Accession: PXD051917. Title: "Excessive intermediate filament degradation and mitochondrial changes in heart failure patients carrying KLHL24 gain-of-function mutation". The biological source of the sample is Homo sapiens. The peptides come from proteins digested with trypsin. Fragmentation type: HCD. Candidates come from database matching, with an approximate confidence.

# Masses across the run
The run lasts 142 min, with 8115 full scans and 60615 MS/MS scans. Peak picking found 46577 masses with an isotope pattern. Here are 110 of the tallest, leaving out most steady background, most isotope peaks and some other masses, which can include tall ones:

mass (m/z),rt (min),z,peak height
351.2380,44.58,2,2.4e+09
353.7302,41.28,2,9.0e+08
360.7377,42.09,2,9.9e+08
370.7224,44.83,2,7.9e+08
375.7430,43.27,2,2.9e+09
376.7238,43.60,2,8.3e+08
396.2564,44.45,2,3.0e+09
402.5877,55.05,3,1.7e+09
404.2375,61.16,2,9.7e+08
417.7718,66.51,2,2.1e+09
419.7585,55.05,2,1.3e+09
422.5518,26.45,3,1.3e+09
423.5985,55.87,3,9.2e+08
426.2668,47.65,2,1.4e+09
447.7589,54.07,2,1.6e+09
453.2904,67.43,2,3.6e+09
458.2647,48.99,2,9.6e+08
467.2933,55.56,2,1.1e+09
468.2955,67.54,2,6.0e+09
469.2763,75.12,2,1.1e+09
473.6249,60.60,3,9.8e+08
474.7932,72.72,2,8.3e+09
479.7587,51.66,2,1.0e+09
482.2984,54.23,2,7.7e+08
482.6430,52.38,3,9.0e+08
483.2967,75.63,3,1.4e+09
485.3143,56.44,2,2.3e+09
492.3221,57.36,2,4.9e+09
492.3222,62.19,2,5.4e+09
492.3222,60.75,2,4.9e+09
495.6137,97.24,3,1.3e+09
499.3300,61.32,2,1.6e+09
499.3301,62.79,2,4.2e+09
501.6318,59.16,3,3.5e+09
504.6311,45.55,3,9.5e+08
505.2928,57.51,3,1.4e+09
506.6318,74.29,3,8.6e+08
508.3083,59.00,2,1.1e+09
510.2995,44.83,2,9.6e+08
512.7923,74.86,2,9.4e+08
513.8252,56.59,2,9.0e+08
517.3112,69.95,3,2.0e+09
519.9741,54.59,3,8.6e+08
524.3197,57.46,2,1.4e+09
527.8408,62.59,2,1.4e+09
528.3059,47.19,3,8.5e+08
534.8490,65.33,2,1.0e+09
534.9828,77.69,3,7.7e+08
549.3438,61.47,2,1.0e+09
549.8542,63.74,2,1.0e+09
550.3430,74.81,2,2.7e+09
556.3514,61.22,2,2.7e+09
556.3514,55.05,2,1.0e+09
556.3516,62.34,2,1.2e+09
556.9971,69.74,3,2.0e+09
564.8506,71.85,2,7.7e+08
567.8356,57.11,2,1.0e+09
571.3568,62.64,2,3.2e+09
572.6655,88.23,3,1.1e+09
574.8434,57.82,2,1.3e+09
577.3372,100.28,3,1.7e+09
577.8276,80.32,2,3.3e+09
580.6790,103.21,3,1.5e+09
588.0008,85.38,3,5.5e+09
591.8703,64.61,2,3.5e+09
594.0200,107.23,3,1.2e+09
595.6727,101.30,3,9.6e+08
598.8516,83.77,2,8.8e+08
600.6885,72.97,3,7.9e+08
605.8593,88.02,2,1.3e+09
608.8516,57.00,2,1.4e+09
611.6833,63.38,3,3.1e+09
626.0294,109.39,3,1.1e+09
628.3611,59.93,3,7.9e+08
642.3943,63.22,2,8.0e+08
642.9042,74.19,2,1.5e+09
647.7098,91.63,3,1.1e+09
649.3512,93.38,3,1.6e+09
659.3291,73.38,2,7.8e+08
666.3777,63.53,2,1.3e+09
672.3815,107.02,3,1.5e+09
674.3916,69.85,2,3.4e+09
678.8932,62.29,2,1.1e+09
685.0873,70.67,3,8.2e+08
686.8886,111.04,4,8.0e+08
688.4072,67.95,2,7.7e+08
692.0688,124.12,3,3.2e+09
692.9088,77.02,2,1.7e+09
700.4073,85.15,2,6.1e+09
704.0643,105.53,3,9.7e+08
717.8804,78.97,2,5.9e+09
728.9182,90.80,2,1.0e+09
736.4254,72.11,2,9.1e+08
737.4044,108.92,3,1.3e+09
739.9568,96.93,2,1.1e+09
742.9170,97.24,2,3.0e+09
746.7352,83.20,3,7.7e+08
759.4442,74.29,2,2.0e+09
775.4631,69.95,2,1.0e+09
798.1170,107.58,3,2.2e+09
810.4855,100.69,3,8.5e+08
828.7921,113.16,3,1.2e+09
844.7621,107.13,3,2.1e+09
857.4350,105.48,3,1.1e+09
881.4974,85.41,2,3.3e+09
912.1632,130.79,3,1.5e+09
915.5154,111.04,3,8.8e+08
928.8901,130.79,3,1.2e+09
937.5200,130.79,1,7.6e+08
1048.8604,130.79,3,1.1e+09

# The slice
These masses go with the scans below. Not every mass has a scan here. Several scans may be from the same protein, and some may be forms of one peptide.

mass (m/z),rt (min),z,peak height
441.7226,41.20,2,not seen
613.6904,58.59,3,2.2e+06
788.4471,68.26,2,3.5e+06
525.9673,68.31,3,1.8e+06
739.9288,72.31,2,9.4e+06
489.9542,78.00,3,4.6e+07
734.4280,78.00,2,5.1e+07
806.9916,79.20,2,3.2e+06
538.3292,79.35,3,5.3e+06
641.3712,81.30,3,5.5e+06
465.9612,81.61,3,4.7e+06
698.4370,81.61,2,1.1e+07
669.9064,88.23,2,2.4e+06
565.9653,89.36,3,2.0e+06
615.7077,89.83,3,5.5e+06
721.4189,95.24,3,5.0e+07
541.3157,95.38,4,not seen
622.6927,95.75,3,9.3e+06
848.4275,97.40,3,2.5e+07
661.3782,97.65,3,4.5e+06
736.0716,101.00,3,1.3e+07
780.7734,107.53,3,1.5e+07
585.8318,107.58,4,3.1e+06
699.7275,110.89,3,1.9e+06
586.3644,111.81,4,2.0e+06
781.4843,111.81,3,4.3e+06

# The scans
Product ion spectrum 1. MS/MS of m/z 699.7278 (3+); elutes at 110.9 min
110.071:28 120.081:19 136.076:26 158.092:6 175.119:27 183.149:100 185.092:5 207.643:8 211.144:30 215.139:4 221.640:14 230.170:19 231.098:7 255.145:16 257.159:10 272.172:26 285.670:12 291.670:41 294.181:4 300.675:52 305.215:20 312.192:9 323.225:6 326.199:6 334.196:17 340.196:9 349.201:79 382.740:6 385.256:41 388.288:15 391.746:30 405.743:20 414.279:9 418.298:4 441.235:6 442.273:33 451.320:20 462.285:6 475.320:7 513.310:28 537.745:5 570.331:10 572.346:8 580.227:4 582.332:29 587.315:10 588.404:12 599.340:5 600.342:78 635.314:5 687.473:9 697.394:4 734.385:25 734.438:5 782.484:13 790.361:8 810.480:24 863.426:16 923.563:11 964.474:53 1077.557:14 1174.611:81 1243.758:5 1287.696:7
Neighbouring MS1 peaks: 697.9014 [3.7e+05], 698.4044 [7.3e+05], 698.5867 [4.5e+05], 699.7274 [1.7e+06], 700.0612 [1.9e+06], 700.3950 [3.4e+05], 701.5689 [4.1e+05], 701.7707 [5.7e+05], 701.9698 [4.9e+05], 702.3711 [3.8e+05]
Fragment matches: H immonium at 110.071, F immonium at 120.081, y1-17 at 158.092, y1 at 175.119, int(PI-28) at 183.149, int(SP) at 185.092, int(PI) at 211.144, int(IT) at 215.139, b1(2+) at 221.640, int(TE) at 231.098, y2-17 at 255.145, b2(2+) at 257.159, y2 at 272.172, b3-18(2+) at 291.670, int(PIT-18) at 294.181, b3(2+) at 300.675, cleaved tag at 305.215, int(PIT) at 312.192, b4-18(2+) at 340.196, b4(2+) at 349.201, y3 at 385.256, b5(2+) at 405.743, a1 at 414.279, int(PITE) at 441.235, b1 at 442.273, b6(2+) at 462.285, b2 at 513.310, a3 at 572.346, b3-18 at 582.332, y5 at 587.315, b3 at 600.342, b4 at 697.394, y6 at 734.385, a5 at 782.484, b5 at 810.480, y7 at 863.426, b6 at 923.563, y8 at 964.474, y9 at 1077.557, y10 at 1174.611, y11 at 1287.696
Proposed peptides:
  (tmtpro)-HASPILPITEFSDIPR | very high

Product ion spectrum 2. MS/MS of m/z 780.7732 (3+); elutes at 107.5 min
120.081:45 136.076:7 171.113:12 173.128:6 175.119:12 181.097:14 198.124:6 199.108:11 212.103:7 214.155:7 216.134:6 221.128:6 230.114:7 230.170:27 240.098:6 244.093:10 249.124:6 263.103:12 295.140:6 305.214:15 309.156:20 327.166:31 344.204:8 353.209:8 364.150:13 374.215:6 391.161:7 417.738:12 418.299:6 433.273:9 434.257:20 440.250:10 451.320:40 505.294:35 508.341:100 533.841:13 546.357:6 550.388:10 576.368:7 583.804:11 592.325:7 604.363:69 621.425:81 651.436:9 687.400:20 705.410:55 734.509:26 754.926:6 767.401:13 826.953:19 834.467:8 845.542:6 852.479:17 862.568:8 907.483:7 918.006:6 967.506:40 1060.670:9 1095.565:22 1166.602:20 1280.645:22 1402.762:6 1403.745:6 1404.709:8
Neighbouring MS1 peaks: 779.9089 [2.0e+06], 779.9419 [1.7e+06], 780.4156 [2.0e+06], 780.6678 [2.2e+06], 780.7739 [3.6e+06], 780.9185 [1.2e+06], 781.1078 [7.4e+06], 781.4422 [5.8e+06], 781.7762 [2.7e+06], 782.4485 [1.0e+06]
Fragment matches: F immonium at 120.081, int(AV) at 171.113, int(PT-18) at 181.097, int(PT) at 199.108, int(NP) at 212.103, int(TF-28) at 221.128, int(TQ) at 230.114, int(DQ) at 244.093, int(TF) at 249.124, int(FD) at 263.103, cleaved tag at 305.214, int(PTQ-18) at 309.156, int(PTQ) at 327.166, int(TFD) at 364.150, int(FDQ) at 391.161, b1 at 434.257, int(PTQI) at 440.250, y1 at 451.320, b2 at 505.294, y2 at 508.341, a3 at 576.368, b3 at 604.363, y3 at 621.425, b4 at 705.410, y4 at 734.509, b5-18 at 834.467, y5-17 at 845.542, b5 at 852.479, y5 at 862.568, b6 at 967.506, y7 at 1060.670, b7 at 1095.565, b8 at 1166.602, b9 at 1280.645
Proposed peptides:
  (tmtpro)-EAVTFDQANPTQILGK(tmtpro) | very high

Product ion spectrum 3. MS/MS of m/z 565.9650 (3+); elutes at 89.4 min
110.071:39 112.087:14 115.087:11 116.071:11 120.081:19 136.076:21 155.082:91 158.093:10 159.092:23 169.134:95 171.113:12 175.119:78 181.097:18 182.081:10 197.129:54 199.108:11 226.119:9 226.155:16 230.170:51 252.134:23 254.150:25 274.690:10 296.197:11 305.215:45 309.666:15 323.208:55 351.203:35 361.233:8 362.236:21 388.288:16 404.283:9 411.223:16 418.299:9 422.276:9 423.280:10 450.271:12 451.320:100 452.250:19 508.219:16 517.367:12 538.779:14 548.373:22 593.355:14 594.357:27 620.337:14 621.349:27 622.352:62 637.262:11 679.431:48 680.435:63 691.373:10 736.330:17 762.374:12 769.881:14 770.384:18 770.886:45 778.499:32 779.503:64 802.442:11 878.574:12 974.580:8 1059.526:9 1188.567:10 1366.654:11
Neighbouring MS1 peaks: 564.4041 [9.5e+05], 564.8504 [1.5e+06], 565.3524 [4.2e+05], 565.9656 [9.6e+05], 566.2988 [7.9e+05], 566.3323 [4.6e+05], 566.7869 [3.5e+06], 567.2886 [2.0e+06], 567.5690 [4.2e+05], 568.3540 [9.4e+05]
Fragment matches: R-17 immonium at 112.087, y1-17 at 158.093, W immonium at 159.092, y1 at 175.119, cleaved tag at 305.215, y4 at 508.219, y9(2+) at 538.779, b2 at 620.337, y5 at 637.262, b3 at 691.373, y6 at 736.330, y9-17 at 1059.526, y10-17 at 1188.567
Proposed peptides:
  (tmtpro)-WEALRVESMDR | high

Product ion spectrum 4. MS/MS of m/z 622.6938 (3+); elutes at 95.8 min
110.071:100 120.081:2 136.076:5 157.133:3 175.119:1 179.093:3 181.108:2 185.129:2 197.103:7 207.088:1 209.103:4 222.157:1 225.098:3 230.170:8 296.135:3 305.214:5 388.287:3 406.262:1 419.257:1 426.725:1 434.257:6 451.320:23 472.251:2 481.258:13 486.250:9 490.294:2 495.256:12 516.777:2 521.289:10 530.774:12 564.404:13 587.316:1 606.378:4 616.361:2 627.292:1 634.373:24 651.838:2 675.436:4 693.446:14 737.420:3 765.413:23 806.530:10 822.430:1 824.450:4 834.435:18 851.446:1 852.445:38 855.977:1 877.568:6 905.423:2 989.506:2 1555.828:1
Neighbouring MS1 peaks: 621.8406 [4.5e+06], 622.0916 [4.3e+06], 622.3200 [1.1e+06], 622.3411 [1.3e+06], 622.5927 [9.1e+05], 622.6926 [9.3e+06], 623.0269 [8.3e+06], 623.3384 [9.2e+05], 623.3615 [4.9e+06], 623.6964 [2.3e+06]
Fragment matches: H immonium at 110.071, int(AI-28) at 157.133, int(HA-28) at 181.108, int(AI) at 185.129, int(SH-28) at 197.103, int(SH-18) at 207.088, int(HA) at 209.103, int(SH) at 225.098, int(SHA) at 296.135, cleaved tag at 305.214, a1 at 406.262, b1 at 434.257, y1 at 451.320, b6-18(2+) at 486.250, b6(2+) at 495.256, b2 at 521.289, b7(2+) at 530.774, y2 at 564.404, b8(2+) at 587.316, a3 at 606.378, b3-18 at 616.361, b3 at 634.373, b9(2+) at 651.838, y3-18 at 675.436, y3 at 693.446, a4 at 737.420, b4 at 765.413, y4 at 806.530, a5 at 824.450, b5-18 at 834.435, b5 at 852.445, y5 at 877.568, b6 at 989.506
Proposed peptides:
  (tmtpro)-ESLMSHAIELK(tmtpro) | very high

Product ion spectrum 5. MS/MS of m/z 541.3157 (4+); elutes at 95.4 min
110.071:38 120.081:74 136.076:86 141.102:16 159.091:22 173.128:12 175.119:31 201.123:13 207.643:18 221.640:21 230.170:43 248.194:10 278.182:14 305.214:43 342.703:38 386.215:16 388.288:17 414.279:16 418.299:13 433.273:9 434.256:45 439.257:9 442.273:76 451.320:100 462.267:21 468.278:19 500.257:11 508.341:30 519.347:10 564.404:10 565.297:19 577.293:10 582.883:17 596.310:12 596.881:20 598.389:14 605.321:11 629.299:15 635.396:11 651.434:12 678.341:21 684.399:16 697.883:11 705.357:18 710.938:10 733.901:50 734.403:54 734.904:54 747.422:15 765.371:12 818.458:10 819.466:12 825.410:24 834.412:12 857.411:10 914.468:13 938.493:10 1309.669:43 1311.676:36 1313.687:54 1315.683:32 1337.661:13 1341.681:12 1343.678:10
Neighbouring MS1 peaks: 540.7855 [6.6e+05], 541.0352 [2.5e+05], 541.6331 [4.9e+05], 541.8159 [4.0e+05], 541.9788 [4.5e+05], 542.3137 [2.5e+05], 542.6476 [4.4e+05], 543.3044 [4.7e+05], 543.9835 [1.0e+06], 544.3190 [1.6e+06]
Fragment matches: y1 at 175.119, cleaved tag at 305.214, y3 at 386.215, y4 at 500.257, b6(2+) at 596.881, y5 at 629.299, b8(2+) at 710.938, y7 at 857.411
Proposed peptides:
  (tmtpro)-K(tmtpro)GVEGLIDIENPNR | high

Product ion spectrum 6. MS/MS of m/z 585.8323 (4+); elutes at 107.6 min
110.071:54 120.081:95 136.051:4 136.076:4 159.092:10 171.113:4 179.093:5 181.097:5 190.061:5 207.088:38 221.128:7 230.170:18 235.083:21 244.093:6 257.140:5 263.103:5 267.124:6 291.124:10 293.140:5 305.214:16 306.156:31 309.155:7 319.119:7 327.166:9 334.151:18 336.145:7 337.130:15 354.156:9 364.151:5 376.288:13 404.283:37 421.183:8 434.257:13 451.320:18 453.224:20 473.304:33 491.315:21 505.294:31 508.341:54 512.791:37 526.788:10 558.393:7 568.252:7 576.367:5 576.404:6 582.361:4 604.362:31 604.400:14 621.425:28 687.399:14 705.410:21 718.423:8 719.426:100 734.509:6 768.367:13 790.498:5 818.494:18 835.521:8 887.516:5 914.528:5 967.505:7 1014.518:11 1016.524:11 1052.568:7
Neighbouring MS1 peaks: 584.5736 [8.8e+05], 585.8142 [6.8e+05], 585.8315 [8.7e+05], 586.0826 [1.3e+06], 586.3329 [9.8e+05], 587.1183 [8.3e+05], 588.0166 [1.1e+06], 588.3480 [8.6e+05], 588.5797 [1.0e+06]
Same neutral mass as scan 2, in a different charge state and at about the same time. Recurring here: scan 2's b2, b3, b4, b6, y1, y2, y3 and y4.
Fragment matches: F immonium at 120.081, cleaved tag at 305.214, int(PTQ-18) at 309.155, int(PTQ) at 327.166, int(TFD) at 364.151, b1 at 434.257, y1 at 451.320, y6-18(2+) at 473.304, y2-17 at 491.315, b2 at 505.294, y2 at 508.341, a3 at 576.367, b3 at 604.362, y3-17 at 604.400, y3 at 621.425, b4 at 705.410, y4 at 734.509, b6 at 967.505
Proposed peptides:
  (tmtpro)-EAVTFDQANPTQILGK(tmtpro) | very high

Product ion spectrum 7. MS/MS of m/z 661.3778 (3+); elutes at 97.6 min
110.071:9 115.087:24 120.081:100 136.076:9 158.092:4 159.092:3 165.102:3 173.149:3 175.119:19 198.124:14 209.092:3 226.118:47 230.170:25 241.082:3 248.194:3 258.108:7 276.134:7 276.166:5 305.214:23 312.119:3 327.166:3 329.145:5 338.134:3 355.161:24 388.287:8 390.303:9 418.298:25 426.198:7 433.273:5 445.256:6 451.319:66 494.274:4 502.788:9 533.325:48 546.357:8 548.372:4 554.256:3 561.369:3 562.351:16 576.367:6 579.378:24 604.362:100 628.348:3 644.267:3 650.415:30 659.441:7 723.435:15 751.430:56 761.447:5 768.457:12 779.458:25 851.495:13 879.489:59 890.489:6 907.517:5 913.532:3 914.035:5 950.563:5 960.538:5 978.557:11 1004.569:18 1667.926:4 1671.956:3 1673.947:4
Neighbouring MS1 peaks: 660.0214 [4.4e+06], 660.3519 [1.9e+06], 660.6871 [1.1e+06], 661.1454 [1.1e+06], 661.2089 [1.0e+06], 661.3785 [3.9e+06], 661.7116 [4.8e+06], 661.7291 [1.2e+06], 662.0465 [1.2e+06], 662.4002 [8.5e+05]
Fragment matches: F immonium at 120.081, int(PQ-28) at 198.124, int(PQ) at 226.118, int(QE) at 258.108, int(FQ) at 276.134, cleaved tag at 305.214, int(QEA) at 329.145, int(PQE) at 355.161, a1 at 390.303, b1 at 418.298, int(PQEA) at 426.198, y5-18(2+) at 445.256, y1 at 451.319, y6-17(2+) at 494.274, y6(2+) at 502.788, b2 at 533.325, int(PQEAQ) at 554.256, y2-18 at 561.369, y2-17 at 562.351, a3 at 576.367, y2 at 579.378, b3 at 604.362, y3 at 650.415, a4 at 723.435, b4 at 751.430, y4-18 at 761.447, y4 at 779.458, a5 at 851.495, b5 at 879.489, y5-17 at 890.489, y5 at 907.517, a6 at 950.563, b6-18 at 960.538, b6 at 978.557, y6 at 1004.569
Proposed peptides:
  (tmtpro)-IDAFQVPQEAQK(tmtpro) | very high

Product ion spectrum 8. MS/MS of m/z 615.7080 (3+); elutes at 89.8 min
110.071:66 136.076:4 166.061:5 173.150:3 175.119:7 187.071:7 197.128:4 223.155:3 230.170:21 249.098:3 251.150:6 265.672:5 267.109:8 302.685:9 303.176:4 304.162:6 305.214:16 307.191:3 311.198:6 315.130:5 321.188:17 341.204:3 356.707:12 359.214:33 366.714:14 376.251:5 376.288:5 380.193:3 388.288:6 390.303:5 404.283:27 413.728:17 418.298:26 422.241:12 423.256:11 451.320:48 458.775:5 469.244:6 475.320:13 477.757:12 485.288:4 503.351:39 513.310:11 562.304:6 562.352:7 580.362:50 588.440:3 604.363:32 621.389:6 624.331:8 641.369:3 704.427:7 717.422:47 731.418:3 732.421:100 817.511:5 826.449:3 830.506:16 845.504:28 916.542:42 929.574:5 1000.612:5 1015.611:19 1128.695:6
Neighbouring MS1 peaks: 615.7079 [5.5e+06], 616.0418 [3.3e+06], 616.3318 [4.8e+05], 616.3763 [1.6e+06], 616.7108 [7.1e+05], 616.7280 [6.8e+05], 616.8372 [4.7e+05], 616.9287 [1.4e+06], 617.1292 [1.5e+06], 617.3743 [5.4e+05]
Fragment matches: H immonium at 110.071, int(GE) at 187.071, int(IH-28) at 223.155, int(HE-18) at 249.098, int(IH) at 251.150, int(HE) at 267.109, cleaved tag at 305.214, int(GEQ) at 315.130, y3(2+) at 359.214, int(IHE) at 380.193, a1 at 390.303, b1 at 418.298, y1 at 451.320, b2 at 475.320, y2-18 at 562.352, y2 at 580.362, b3 at 604.363, a4 at 704.427, y3 at 717.422, b4 at 732.421, a5 at 817.511, y4 at 830.506, b5 at 845.504, b6 at 916.542, y5 at 929.574, y6 at 1000.612, b7 at 1015.611, b8 at 1128.695
Proposed peptides:
  (tmtpro)-LGEQIAVIHEK(tmtpro) | very high

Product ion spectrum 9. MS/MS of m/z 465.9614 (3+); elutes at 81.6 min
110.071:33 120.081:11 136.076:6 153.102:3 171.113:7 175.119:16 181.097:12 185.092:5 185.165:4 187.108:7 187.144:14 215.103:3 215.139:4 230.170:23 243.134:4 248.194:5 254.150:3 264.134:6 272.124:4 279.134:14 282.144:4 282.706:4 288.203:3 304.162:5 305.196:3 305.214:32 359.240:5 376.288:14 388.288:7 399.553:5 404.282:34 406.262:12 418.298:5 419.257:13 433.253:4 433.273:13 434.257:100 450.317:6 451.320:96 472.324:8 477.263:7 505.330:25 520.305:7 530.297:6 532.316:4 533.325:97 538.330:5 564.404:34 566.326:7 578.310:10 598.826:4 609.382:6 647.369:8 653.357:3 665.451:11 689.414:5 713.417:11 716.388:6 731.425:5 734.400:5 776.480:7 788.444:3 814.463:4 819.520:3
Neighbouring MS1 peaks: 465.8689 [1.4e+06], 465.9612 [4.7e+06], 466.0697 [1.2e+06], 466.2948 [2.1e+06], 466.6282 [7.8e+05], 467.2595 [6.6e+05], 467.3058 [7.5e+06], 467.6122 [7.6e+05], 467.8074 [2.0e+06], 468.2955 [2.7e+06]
Fragment matches: int(TL-28) at 187.144, int(TL) at 215.139, y2(2+) at 282.706, cleaved tag at 305.214, a1 at 406.262, b1 at 434.257, y1 at 451.320, a2 at 505.330, b2 at 533.325, y2 at 564.404, y3 at 665.451, b4-18 at 713.417, b4 at 731.425, b5-18 at 814.463
Proposed peptides:
  (tmtpro)-EVPTTLK(tmtpro) | high
Further peaks fit a co-eluting peptide: (tmtpro)-GDTPLHIAIR (3+), giving y1 at 175.119, y2 at 288.203, y3 at 359.240, y4 at 472.324, b2 at 477.263, b3 at 578.310, y5 at 609.382, b5 at 788.444, y7 at 819.520

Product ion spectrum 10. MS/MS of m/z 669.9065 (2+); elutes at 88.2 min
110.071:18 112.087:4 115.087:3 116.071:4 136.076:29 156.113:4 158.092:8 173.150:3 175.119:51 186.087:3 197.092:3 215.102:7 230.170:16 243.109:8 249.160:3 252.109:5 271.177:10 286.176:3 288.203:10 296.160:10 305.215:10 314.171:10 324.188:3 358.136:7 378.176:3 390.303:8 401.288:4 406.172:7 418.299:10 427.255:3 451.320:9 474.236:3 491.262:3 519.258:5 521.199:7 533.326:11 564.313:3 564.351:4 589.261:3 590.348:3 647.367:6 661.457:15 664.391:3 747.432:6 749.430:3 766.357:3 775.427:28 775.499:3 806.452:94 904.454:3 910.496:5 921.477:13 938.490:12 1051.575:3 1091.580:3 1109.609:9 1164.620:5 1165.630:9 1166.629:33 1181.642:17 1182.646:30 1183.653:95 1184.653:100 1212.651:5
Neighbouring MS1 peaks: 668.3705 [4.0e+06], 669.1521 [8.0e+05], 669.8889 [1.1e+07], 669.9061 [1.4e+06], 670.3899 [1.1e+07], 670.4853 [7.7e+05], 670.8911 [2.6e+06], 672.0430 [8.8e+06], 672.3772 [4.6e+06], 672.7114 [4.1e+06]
Fragment matches: H immonium at 110.071, b2-18 at 197.092, b2 at 215.102, a3 at 286.176, b3-18 at 296.160, cleaved tag at 305.215, b3 at 314.171, b4 at 427.255, y1 at 451.320, b5 at 564.313, y3 at 661.457, y4 at 775.499
Proposed peptides:
  (ac)-ATVIHNPLK(tmtpro) | high
Further peaks fit a co-eluting peptide: (tmtpro)-IDGGQYILR (2+), giving y1 at 175.119, y2 at 288.203, y3 at 401.288, b2 at 533.326, y4 at 564.351, b3 at 590.348, b4 at 647.367, y6 at 749.430, b5 at 775.427, y7 at 806.452, y8 at 921.477, b6 at 938.490, b7 at 1051.575

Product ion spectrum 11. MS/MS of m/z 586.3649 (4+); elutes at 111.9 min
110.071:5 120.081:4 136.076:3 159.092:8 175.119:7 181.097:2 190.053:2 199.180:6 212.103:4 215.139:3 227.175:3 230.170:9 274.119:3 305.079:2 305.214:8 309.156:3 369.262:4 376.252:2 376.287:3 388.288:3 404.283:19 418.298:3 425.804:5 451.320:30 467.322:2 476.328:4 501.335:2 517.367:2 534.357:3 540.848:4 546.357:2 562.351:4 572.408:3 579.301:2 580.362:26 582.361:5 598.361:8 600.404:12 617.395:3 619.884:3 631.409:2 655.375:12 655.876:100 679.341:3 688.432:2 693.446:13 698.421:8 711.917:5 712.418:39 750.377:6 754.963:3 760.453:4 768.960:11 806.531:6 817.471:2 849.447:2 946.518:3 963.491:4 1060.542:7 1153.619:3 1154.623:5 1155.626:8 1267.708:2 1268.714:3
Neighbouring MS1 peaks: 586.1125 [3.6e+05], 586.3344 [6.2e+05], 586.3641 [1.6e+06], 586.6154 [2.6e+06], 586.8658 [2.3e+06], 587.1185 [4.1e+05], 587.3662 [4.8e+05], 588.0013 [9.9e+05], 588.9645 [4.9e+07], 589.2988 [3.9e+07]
Fragment matches: int(LI-28) at 199.180, int(LT) at 215.139, int(LI) at 227.175, cleaved tag at 305.214, b1(2+) at 369.262, b2(2+) at 425.804, y1 at 451.320, b3-18(2+) at 467.322, b3(2+) at 476.328, b4(2+) at 540.848, y2-18 at 562.351, y2 at 580.362, b5(2+) at 598.361, b6(2+) at 655.876, y3 at 693.446, b7(2+) at 712.418, b8-17(2+) at 760.453, b8(2+) at 768.960, y4 at 806.531
Proposed peptides:
  (tmtpro)-K(tmtpro)LTEDDLILLEK(tmtpro) | very high
Further peaks fit a co-eluting peptide: (tmtpro)-VPVPPNVAFELDR (3+), giving y1 at 175.119, b2 at 501.335, b3 at 600.404, y5 at 679.341, y6 at 750.377, y7 at 849.447, y8 at 963.491, y9 at 1060.542

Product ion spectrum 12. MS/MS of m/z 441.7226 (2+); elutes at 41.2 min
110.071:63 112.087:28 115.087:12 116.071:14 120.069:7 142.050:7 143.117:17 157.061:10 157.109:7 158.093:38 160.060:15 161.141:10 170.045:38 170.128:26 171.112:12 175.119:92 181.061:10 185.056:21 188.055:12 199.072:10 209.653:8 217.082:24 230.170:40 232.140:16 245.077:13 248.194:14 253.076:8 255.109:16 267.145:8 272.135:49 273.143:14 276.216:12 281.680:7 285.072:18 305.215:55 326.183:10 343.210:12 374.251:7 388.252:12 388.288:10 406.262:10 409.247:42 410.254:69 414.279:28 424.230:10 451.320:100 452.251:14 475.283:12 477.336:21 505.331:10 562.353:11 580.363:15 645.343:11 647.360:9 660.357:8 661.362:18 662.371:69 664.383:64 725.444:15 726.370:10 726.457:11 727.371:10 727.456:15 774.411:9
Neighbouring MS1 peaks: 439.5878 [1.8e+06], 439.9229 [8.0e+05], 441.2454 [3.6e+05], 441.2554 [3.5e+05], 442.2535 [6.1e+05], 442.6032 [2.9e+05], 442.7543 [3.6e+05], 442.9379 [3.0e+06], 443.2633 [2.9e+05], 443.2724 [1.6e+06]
Fragment matches: no assignments
Proposed peptides: not identified

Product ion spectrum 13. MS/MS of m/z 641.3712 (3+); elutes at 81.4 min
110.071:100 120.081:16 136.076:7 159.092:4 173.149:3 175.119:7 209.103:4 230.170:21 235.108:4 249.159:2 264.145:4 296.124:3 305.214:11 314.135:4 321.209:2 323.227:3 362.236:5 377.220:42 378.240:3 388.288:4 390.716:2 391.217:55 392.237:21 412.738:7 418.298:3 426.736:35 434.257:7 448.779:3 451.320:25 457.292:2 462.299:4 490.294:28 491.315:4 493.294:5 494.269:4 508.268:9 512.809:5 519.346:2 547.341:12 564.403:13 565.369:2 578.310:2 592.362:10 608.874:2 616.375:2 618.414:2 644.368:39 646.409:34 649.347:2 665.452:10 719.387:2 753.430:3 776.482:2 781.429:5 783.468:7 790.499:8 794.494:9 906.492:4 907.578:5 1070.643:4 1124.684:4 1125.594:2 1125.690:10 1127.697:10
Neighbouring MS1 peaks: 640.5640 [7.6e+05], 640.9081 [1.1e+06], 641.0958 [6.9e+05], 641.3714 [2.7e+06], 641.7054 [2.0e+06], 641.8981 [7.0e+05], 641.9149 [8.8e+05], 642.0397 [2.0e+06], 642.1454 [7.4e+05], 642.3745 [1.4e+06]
Fragment matches: H immonium at 110.071, Y immonium at 136.076, int(HA) at 209.103, int(AY) at 235.108, cleaved tag at 305.214, b1 at 362.236, b5(2+) at 391.217, b6(2+) at 426.736, y1 at 451.320, a2 at 462.299, b2 at 490.294, b7(2+) at 508.268, y2 at 564.403, a4 at 616.375, b4 at 644.368, y3 at 665.452, a5 at 753.430, y4-18 at 776.482, b5 at 781.429, y4 at 794.494, y5 at 907.578, y6 at 1070.643
Proposed peptides:
  (tmtpro)-GQPGHAYLETLK(tmtpro) | very high

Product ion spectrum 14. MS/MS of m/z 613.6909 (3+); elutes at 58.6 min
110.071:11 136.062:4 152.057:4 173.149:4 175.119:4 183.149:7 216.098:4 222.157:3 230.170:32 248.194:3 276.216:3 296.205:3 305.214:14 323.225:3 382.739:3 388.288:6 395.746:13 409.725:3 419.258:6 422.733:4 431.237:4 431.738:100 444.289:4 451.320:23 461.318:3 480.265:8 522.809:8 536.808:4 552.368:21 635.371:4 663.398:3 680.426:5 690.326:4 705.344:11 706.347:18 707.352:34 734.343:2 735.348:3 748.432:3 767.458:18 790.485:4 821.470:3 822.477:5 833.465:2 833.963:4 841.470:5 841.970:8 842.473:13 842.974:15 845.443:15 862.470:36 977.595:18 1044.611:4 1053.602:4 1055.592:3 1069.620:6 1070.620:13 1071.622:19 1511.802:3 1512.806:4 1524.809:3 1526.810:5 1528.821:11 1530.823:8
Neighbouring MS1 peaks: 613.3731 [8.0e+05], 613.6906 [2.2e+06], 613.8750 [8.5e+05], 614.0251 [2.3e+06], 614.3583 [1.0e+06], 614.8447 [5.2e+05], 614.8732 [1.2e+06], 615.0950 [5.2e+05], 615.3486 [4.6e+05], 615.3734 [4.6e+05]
Fragment matches: int(SQ) at 216.098, cleaved tag at 305.214, b5-18(2+) at 422.733, b5(2+) at 431.738, y1 at 451.320, b1 at 461.318, b6(2+) at 480.265, b7(2+) at 536.808, y2 at 552.368, y3-17 at 663.398, y3 at 680.426, y4 at 767.458, b5-17 at 845.443, b5 at 862.470, y6 at 977.595
Proposed peptides:
  (tmtpro)-RQGTDPISQTK(tmtpro) | very high

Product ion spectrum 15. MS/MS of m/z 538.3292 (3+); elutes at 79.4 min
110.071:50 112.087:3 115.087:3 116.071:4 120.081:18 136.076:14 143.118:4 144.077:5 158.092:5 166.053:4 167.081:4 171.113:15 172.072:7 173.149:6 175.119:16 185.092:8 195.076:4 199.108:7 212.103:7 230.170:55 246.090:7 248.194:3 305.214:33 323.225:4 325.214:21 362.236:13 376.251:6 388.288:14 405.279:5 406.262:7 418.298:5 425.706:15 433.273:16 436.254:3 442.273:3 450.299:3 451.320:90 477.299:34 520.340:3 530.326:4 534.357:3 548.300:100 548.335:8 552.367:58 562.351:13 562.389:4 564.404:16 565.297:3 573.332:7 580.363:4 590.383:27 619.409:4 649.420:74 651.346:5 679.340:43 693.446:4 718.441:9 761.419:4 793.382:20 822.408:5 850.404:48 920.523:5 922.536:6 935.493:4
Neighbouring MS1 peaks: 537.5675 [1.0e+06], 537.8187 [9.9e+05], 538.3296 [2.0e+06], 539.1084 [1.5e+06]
Fragment matches: cleaved tag at 305.214, b1 at 406.262, y1 at 451.320, b2 at 477.299, a3 at 562.389, y2 at 564.404, b3 at 590.383, y3 at 693.446, b4 at 718.441
Proposed peptides:
  (tmtpro)-TAIQTTEIK(tmtpro) | very high

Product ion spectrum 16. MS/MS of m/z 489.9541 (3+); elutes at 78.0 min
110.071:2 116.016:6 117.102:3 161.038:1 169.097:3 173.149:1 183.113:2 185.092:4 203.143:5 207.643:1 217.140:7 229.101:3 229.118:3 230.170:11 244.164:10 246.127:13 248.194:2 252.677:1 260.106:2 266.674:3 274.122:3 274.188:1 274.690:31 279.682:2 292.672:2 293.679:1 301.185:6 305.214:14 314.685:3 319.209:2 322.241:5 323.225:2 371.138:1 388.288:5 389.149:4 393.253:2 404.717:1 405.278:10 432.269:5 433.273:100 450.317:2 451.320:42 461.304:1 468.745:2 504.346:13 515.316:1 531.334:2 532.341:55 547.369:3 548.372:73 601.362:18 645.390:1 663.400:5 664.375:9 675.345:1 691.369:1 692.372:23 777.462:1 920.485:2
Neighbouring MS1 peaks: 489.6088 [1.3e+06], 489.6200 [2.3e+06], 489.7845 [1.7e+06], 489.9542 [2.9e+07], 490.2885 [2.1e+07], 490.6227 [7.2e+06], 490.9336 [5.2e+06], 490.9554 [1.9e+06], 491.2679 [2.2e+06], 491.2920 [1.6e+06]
Fragment matches: int(ID) at 229.118, int(C(cam)I-28) at 246.127, int(VC(cam)) at 260.106, int(C(cam)I) at 274.122, y2(2+) at 274.690, cleaved tag at 305.214, int(C(cam)ID) at 389.149, a1 at 405.278, b1 at 433.273, y1 at 451.320, a2 at 504.346, b2-17 at 515.316, b2 at 532.341, y2 at 548.372, y3-18 at 645.390, y3 at 663.400, a3 at 664.375, b3-17 at 675.345, b3 at 692.372, b5 at 920.485
Proposed peptides:
  (tmtpro)-QVC(cam)IDPK(tmtpro) | very high

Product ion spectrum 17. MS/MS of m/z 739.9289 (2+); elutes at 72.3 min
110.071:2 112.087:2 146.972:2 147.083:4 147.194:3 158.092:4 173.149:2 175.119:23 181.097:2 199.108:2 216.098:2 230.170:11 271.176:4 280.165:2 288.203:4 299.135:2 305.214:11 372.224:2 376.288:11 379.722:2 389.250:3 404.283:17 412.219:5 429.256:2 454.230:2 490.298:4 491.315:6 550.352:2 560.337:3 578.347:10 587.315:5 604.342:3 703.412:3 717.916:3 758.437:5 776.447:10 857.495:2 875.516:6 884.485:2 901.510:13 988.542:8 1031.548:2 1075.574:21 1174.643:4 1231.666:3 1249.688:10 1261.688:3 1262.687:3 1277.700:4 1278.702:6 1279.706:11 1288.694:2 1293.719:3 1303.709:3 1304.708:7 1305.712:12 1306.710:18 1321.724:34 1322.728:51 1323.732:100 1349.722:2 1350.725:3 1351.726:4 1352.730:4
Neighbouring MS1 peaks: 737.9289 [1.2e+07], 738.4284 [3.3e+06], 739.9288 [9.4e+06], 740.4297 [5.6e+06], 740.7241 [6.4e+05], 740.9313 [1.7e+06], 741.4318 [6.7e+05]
Fragment matches: R-17 immonium at 112.087, y1-17 at 158.092, y1 at 175.119, y2-17 at 271.176, y2 at 288.203, cleaved tag at 305.214, y3-17 at 372.224, a1 at 376.288, y3 at 389.250, b1 at 404.283, int(PTVN) at 412.219, y4 at 490.298, b2 at 491.315, a3 at 550.352, b3-18 at 560.337, b3 at 578.347, y5-17 at 587.315, y5 at 604.342, y6 at 703.412, b5-18 at 758.437, b5 at 776.447, b6 at 875.516, y8-17 at 884.485, y8 at 901.510, y9 at 988.542, y10 at 1075.574
Proposed peptides:
  (tmtpro)-VSSPTVNTTLR | very high

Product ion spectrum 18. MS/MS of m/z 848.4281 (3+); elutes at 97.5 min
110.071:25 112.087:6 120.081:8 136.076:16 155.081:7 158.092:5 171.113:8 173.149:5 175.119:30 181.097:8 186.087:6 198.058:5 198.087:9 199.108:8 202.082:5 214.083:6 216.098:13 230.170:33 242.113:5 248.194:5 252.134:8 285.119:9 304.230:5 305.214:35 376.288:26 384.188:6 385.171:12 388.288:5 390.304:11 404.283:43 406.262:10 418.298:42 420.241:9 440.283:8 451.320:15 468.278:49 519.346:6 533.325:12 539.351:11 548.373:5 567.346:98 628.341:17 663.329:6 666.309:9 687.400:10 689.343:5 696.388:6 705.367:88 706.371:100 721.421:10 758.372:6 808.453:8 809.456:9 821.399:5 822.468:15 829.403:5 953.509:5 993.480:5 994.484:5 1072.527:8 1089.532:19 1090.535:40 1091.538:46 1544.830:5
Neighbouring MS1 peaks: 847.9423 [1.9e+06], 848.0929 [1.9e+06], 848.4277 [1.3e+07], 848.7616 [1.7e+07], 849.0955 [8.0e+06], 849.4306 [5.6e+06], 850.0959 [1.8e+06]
Fragment matches: R-17 immonium at 112.087, F immonium at 120.081, Y immonium at 136.076, y1-17 at 158.092, y1 at 175.119, int(GAG) at 186.087, int(PGS) at 242.113, cleaved tag at 305.214, int(PTAD) at 385.171, a1 at 440.283, b1 at 468.278, a2 at 539.351, b2 at 567.346, y7 at 705.367, b4 at 721.421, b5 at 808.453, y11 at 1089.532
Proposed peptides:
  (tmtpro)-YVPGSSGSSNTLPTADPFTGAGR | high

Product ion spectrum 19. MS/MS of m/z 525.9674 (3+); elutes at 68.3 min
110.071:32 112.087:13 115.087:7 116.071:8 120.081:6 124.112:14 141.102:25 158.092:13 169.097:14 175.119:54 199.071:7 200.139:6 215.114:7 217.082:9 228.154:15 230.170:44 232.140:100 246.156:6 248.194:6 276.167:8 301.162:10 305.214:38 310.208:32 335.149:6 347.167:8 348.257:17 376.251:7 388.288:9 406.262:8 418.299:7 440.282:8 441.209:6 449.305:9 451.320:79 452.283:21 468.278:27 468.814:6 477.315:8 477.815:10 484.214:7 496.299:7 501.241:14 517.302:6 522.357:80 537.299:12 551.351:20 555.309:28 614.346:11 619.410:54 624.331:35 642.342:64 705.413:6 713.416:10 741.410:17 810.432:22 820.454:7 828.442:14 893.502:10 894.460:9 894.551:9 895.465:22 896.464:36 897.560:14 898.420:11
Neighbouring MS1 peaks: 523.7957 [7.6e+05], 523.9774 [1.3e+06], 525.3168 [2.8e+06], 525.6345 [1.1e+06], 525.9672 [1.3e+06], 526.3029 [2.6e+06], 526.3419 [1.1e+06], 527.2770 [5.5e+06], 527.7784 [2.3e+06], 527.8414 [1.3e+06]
Fragment matches: cleaved tag at 305.214, y3(2+) at 310.208, a1 at 440.282, y1 at 451.320, b1 at 468.278, y2 at 522.357, b2-18 at 537.299, b2 at 555.309, a3 at 614.346, y3 at 619.410, b3-18 at 624.331, b3 at 642.342, a4 at 713.416, b4 at 741.410, b5-18 at 810.432, b5 at 828.442
Proposed peptides:
  (tmtpro)-YSSVSEPAK(tmtpro) | very high

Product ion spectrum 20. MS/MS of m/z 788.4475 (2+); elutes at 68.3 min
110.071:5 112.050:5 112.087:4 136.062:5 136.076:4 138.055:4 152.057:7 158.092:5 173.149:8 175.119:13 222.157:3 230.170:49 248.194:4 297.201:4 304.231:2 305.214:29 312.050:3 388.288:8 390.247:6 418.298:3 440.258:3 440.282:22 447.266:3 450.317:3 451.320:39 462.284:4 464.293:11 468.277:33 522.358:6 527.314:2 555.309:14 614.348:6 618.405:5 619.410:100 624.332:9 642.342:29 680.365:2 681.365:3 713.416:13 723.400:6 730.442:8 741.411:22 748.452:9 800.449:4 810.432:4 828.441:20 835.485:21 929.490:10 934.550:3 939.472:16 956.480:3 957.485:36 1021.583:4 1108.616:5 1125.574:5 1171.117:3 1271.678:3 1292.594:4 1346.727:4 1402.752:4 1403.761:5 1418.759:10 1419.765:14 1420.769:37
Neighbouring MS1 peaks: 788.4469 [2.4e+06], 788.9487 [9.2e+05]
The same neutral mass as scan 19, at another charge and at about the same time. Shared peaks include that scan's b1, b2, b3, b4, b5, y1, y2 and y3.
Fragment matches: Y immonium at 136.076, cleaved tag at 305.214, a1 at 440.282, y1 at 451.320, b1 at 468.277, y2 at 522.358, a2 at 527.314, b2 at 555.309, a3 at 614.348, y3 at 619.410, b3-18 at 624.332, b3 at 642.342, a4 at 713.416, b4-18 at 723.400, y4-18 at 730.442, b4 at 741.411, y4 at 748.452, a5 at 800.449, b5-18 at 810.432, b5 at 828.441, y5 at 835.485, a6 at 929.490, y6 at 934.550, b6-18 at 939.472, b6 at 957.485, y7 at 1021.583, y8 at 1108.616, b8 at 1125.574
Proposed peptides:
  (tmtpro)-YSSVSEPAK(tmtpro) | very high

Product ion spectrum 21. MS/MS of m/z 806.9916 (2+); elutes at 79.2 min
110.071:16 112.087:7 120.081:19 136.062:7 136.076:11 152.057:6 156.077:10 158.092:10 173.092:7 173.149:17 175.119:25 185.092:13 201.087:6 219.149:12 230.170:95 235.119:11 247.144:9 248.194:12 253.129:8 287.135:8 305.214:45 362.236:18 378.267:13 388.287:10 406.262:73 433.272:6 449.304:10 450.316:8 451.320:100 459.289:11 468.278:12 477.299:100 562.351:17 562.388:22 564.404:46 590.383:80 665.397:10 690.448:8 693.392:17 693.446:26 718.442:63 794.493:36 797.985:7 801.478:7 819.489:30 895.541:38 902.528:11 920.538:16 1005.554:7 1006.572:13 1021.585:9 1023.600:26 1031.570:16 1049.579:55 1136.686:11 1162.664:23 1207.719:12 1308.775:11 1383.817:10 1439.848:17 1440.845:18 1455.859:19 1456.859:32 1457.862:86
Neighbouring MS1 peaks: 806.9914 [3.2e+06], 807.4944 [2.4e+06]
Same neutral mass as scan 15, in a different charge state and at about the same time. Recurring here: that scan's b1, b2, b3, b4, y1, y2 and y3.
Fragment matches: cleaved tag at 305.214, a1 at 378.267, b1 at 406.262, a2 at 449.304, y1 at 451.320, b2-18 at 459.289, b2 at 477.299, a3 at 562.388, y2 at 564.404, b3 at 590.383, a4 at 690.448, y3 at 693.446, b4 at 718.442, y4 at 794.493, precursor-18(2+) at 797.985, b5-18 at 801.478, b5 at 819.489, y5 at 895.541, b6-18 at 902.528, b6 at 920.538, y6-17 at 1006.572, a7 at 1021.585, y6 at 1023.600, b7-18 at 1031.570, b7 at 1049.579, y7 at 1136.686, b8 at 1162.664, y8 at 1207.719
Proposed peptides:
  (tmtpro)-TAIQTTEIK(tmtpro) | very high

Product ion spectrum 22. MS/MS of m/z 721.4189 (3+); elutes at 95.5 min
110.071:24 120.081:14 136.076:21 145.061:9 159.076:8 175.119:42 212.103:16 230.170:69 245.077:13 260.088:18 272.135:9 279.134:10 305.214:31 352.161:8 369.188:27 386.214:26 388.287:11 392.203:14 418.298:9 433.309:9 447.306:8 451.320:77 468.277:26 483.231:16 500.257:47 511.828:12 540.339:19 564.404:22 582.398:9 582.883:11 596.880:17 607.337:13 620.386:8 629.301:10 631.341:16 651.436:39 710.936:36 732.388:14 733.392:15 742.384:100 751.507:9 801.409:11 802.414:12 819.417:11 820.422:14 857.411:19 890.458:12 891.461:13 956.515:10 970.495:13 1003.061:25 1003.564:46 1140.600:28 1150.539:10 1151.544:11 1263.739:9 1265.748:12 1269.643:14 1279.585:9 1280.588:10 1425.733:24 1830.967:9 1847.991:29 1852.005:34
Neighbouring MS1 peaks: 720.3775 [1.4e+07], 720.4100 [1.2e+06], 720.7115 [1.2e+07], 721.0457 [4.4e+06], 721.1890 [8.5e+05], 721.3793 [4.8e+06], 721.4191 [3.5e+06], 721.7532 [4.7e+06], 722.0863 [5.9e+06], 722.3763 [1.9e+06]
The same neutral mass as scan 5, at another charge and at about the same time. Recurring here: scan 5's b6(2+), b8(2+), y1, y3, y4, y5 and y7.
Fragment matches: y1 at 175.119, y2-17 at 272.135, cleaved tag at 305.214, y3-17 at 369.188, y3 at 386.214, b3(2+) at 447.306, y4-17 at 483.231, y4 at 500.257, b4(2+) at 511.828, b5(2+) at 540.339, b6(2+) at 596.880, y5 at 629.301, b8(2+) at 710.936, y6 at 742.384, y7 at 857.411, y8 at 970.495, y10 at 1140.600, y11 at 1269.643, y13 at 1425.733
Proposed peptides:
  (tmtpro)-K(tmtpro)GVEGLIDIENPNR | very high
Further peaks fit a co-eluting peptide: (tmtpro)-YYTSASGDEMVSLK(tmtpro) (3+), giving y1 at 451.320, y2 at 564.404, b2 at 631.341, y3 at 651.436, b3 at 732.388, b4 at 819.417, b5 at 890.458

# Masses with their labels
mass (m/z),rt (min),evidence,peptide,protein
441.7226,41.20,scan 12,not assigned,-
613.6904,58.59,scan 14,(tmtpro)-RQGTDPISQTK(tmtpro),KLC4
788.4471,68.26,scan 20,(tmtpro)-YSSVSEPAK(tmtpro),PLAA
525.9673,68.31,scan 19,(tmtpro)-YSSVSEPAK(tmtpro),PLAA
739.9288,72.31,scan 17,(tmtpro)-VSSPTVNTTLR,KLC4
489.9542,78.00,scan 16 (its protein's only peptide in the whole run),(tmtpro)-QVC(cam)IDPK(tmtpro),CXCL12 (rests on one peptide)
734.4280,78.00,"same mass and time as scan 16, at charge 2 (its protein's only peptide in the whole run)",(tmtpro)-QVC(cam)IDPK(tmtpro),CXCL12 (rests on one peptide)
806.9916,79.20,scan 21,(tmtpro)-TAIQTTEIK(tmtpro),UTRN
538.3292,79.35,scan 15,(tmtpro)-TAIQTTEIK(tmtpro),UTRN
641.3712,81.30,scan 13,(tmtpro)-GQPGHAYLETLK(tmtpro),UTRN
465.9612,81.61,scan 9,(tmtpro)-EVPTTLK(tmtpro),UTRN
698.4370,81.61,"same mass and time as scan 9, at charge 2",(tmtpro)-EVPTTLK(tmtpro),UTRN
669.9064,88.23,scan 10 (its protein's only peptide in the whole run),(ac)-ATVIHNPLK(tmtpro),DPF3 (rests on one peptide)
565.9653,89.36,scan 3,(tmtpro)-WEALRVESMDR,UTRN
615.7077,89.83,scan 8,(tmtpro)-LGEQIAVIHEK(tmtpro),UTRN
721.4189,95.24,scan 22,(tmtpro)-K(tmtpro)GVEGLIDIENPNR,PDAP1
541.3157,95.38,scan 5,(tmtpro)-K(tmtpro)GVEGLIDIENPNR,PDAP1
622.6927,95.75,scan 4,(tmtpro)-ESLMSHAIELK(tmtpro),PLAA
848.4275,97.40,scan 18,(tmtpro)-YVPGSSGSSNTLPTADPFTGAGR,PLAA
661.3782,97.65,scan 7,(tmtpro)-IDAFQVPQEAQK(tmtpro),UTRN
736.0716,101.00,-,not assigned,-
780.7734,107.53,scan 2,(tmtpro)-EAVTFDQANPTQILGK(tmtpro),PLAA
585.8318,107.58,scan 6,(tmtpro)-EAVTFDQANPTQILGK(tmtpro),PLAA
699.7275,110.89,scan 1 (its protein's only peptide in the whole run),(tmtpro)-HASPILPITEFSDIPR,TMPO (rests on one peptide)
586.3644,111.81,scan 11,(tmtpro)-K(tmtpro)LTEDDLILLEK(tmtpro),PLAA
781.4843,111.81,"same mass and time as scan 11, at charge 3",(tmtpro)-K(tmtpro)LTEDDLILLEK(tmtpro),PLAA

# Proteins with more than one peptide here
- Scans 2, 4, 6, 11, 18, 19 and 20: 5 peptides of Phospholipase A-2-activating protein (PLAA, Q9Y263). These scans cover residues 477-499, 539-554, 567-578, 681-691 and 775-783 of its 795 residues.
- Scans 3, 7, 8, 9, 13, 15 and 21: 6 peptides of Utrophin (UTRN, P46939). These scans cover residues 401-411, 708-716, 906-917, 1368-1379, 1920-1930 and 2177-2183 of its 3433 residues.
- Scans 14 and 17: 2 peptides of Kinesin light chain 4 (KLC4, Q9NSK0). These scans cover residues 458-468 and 495-505 of its 619 residues.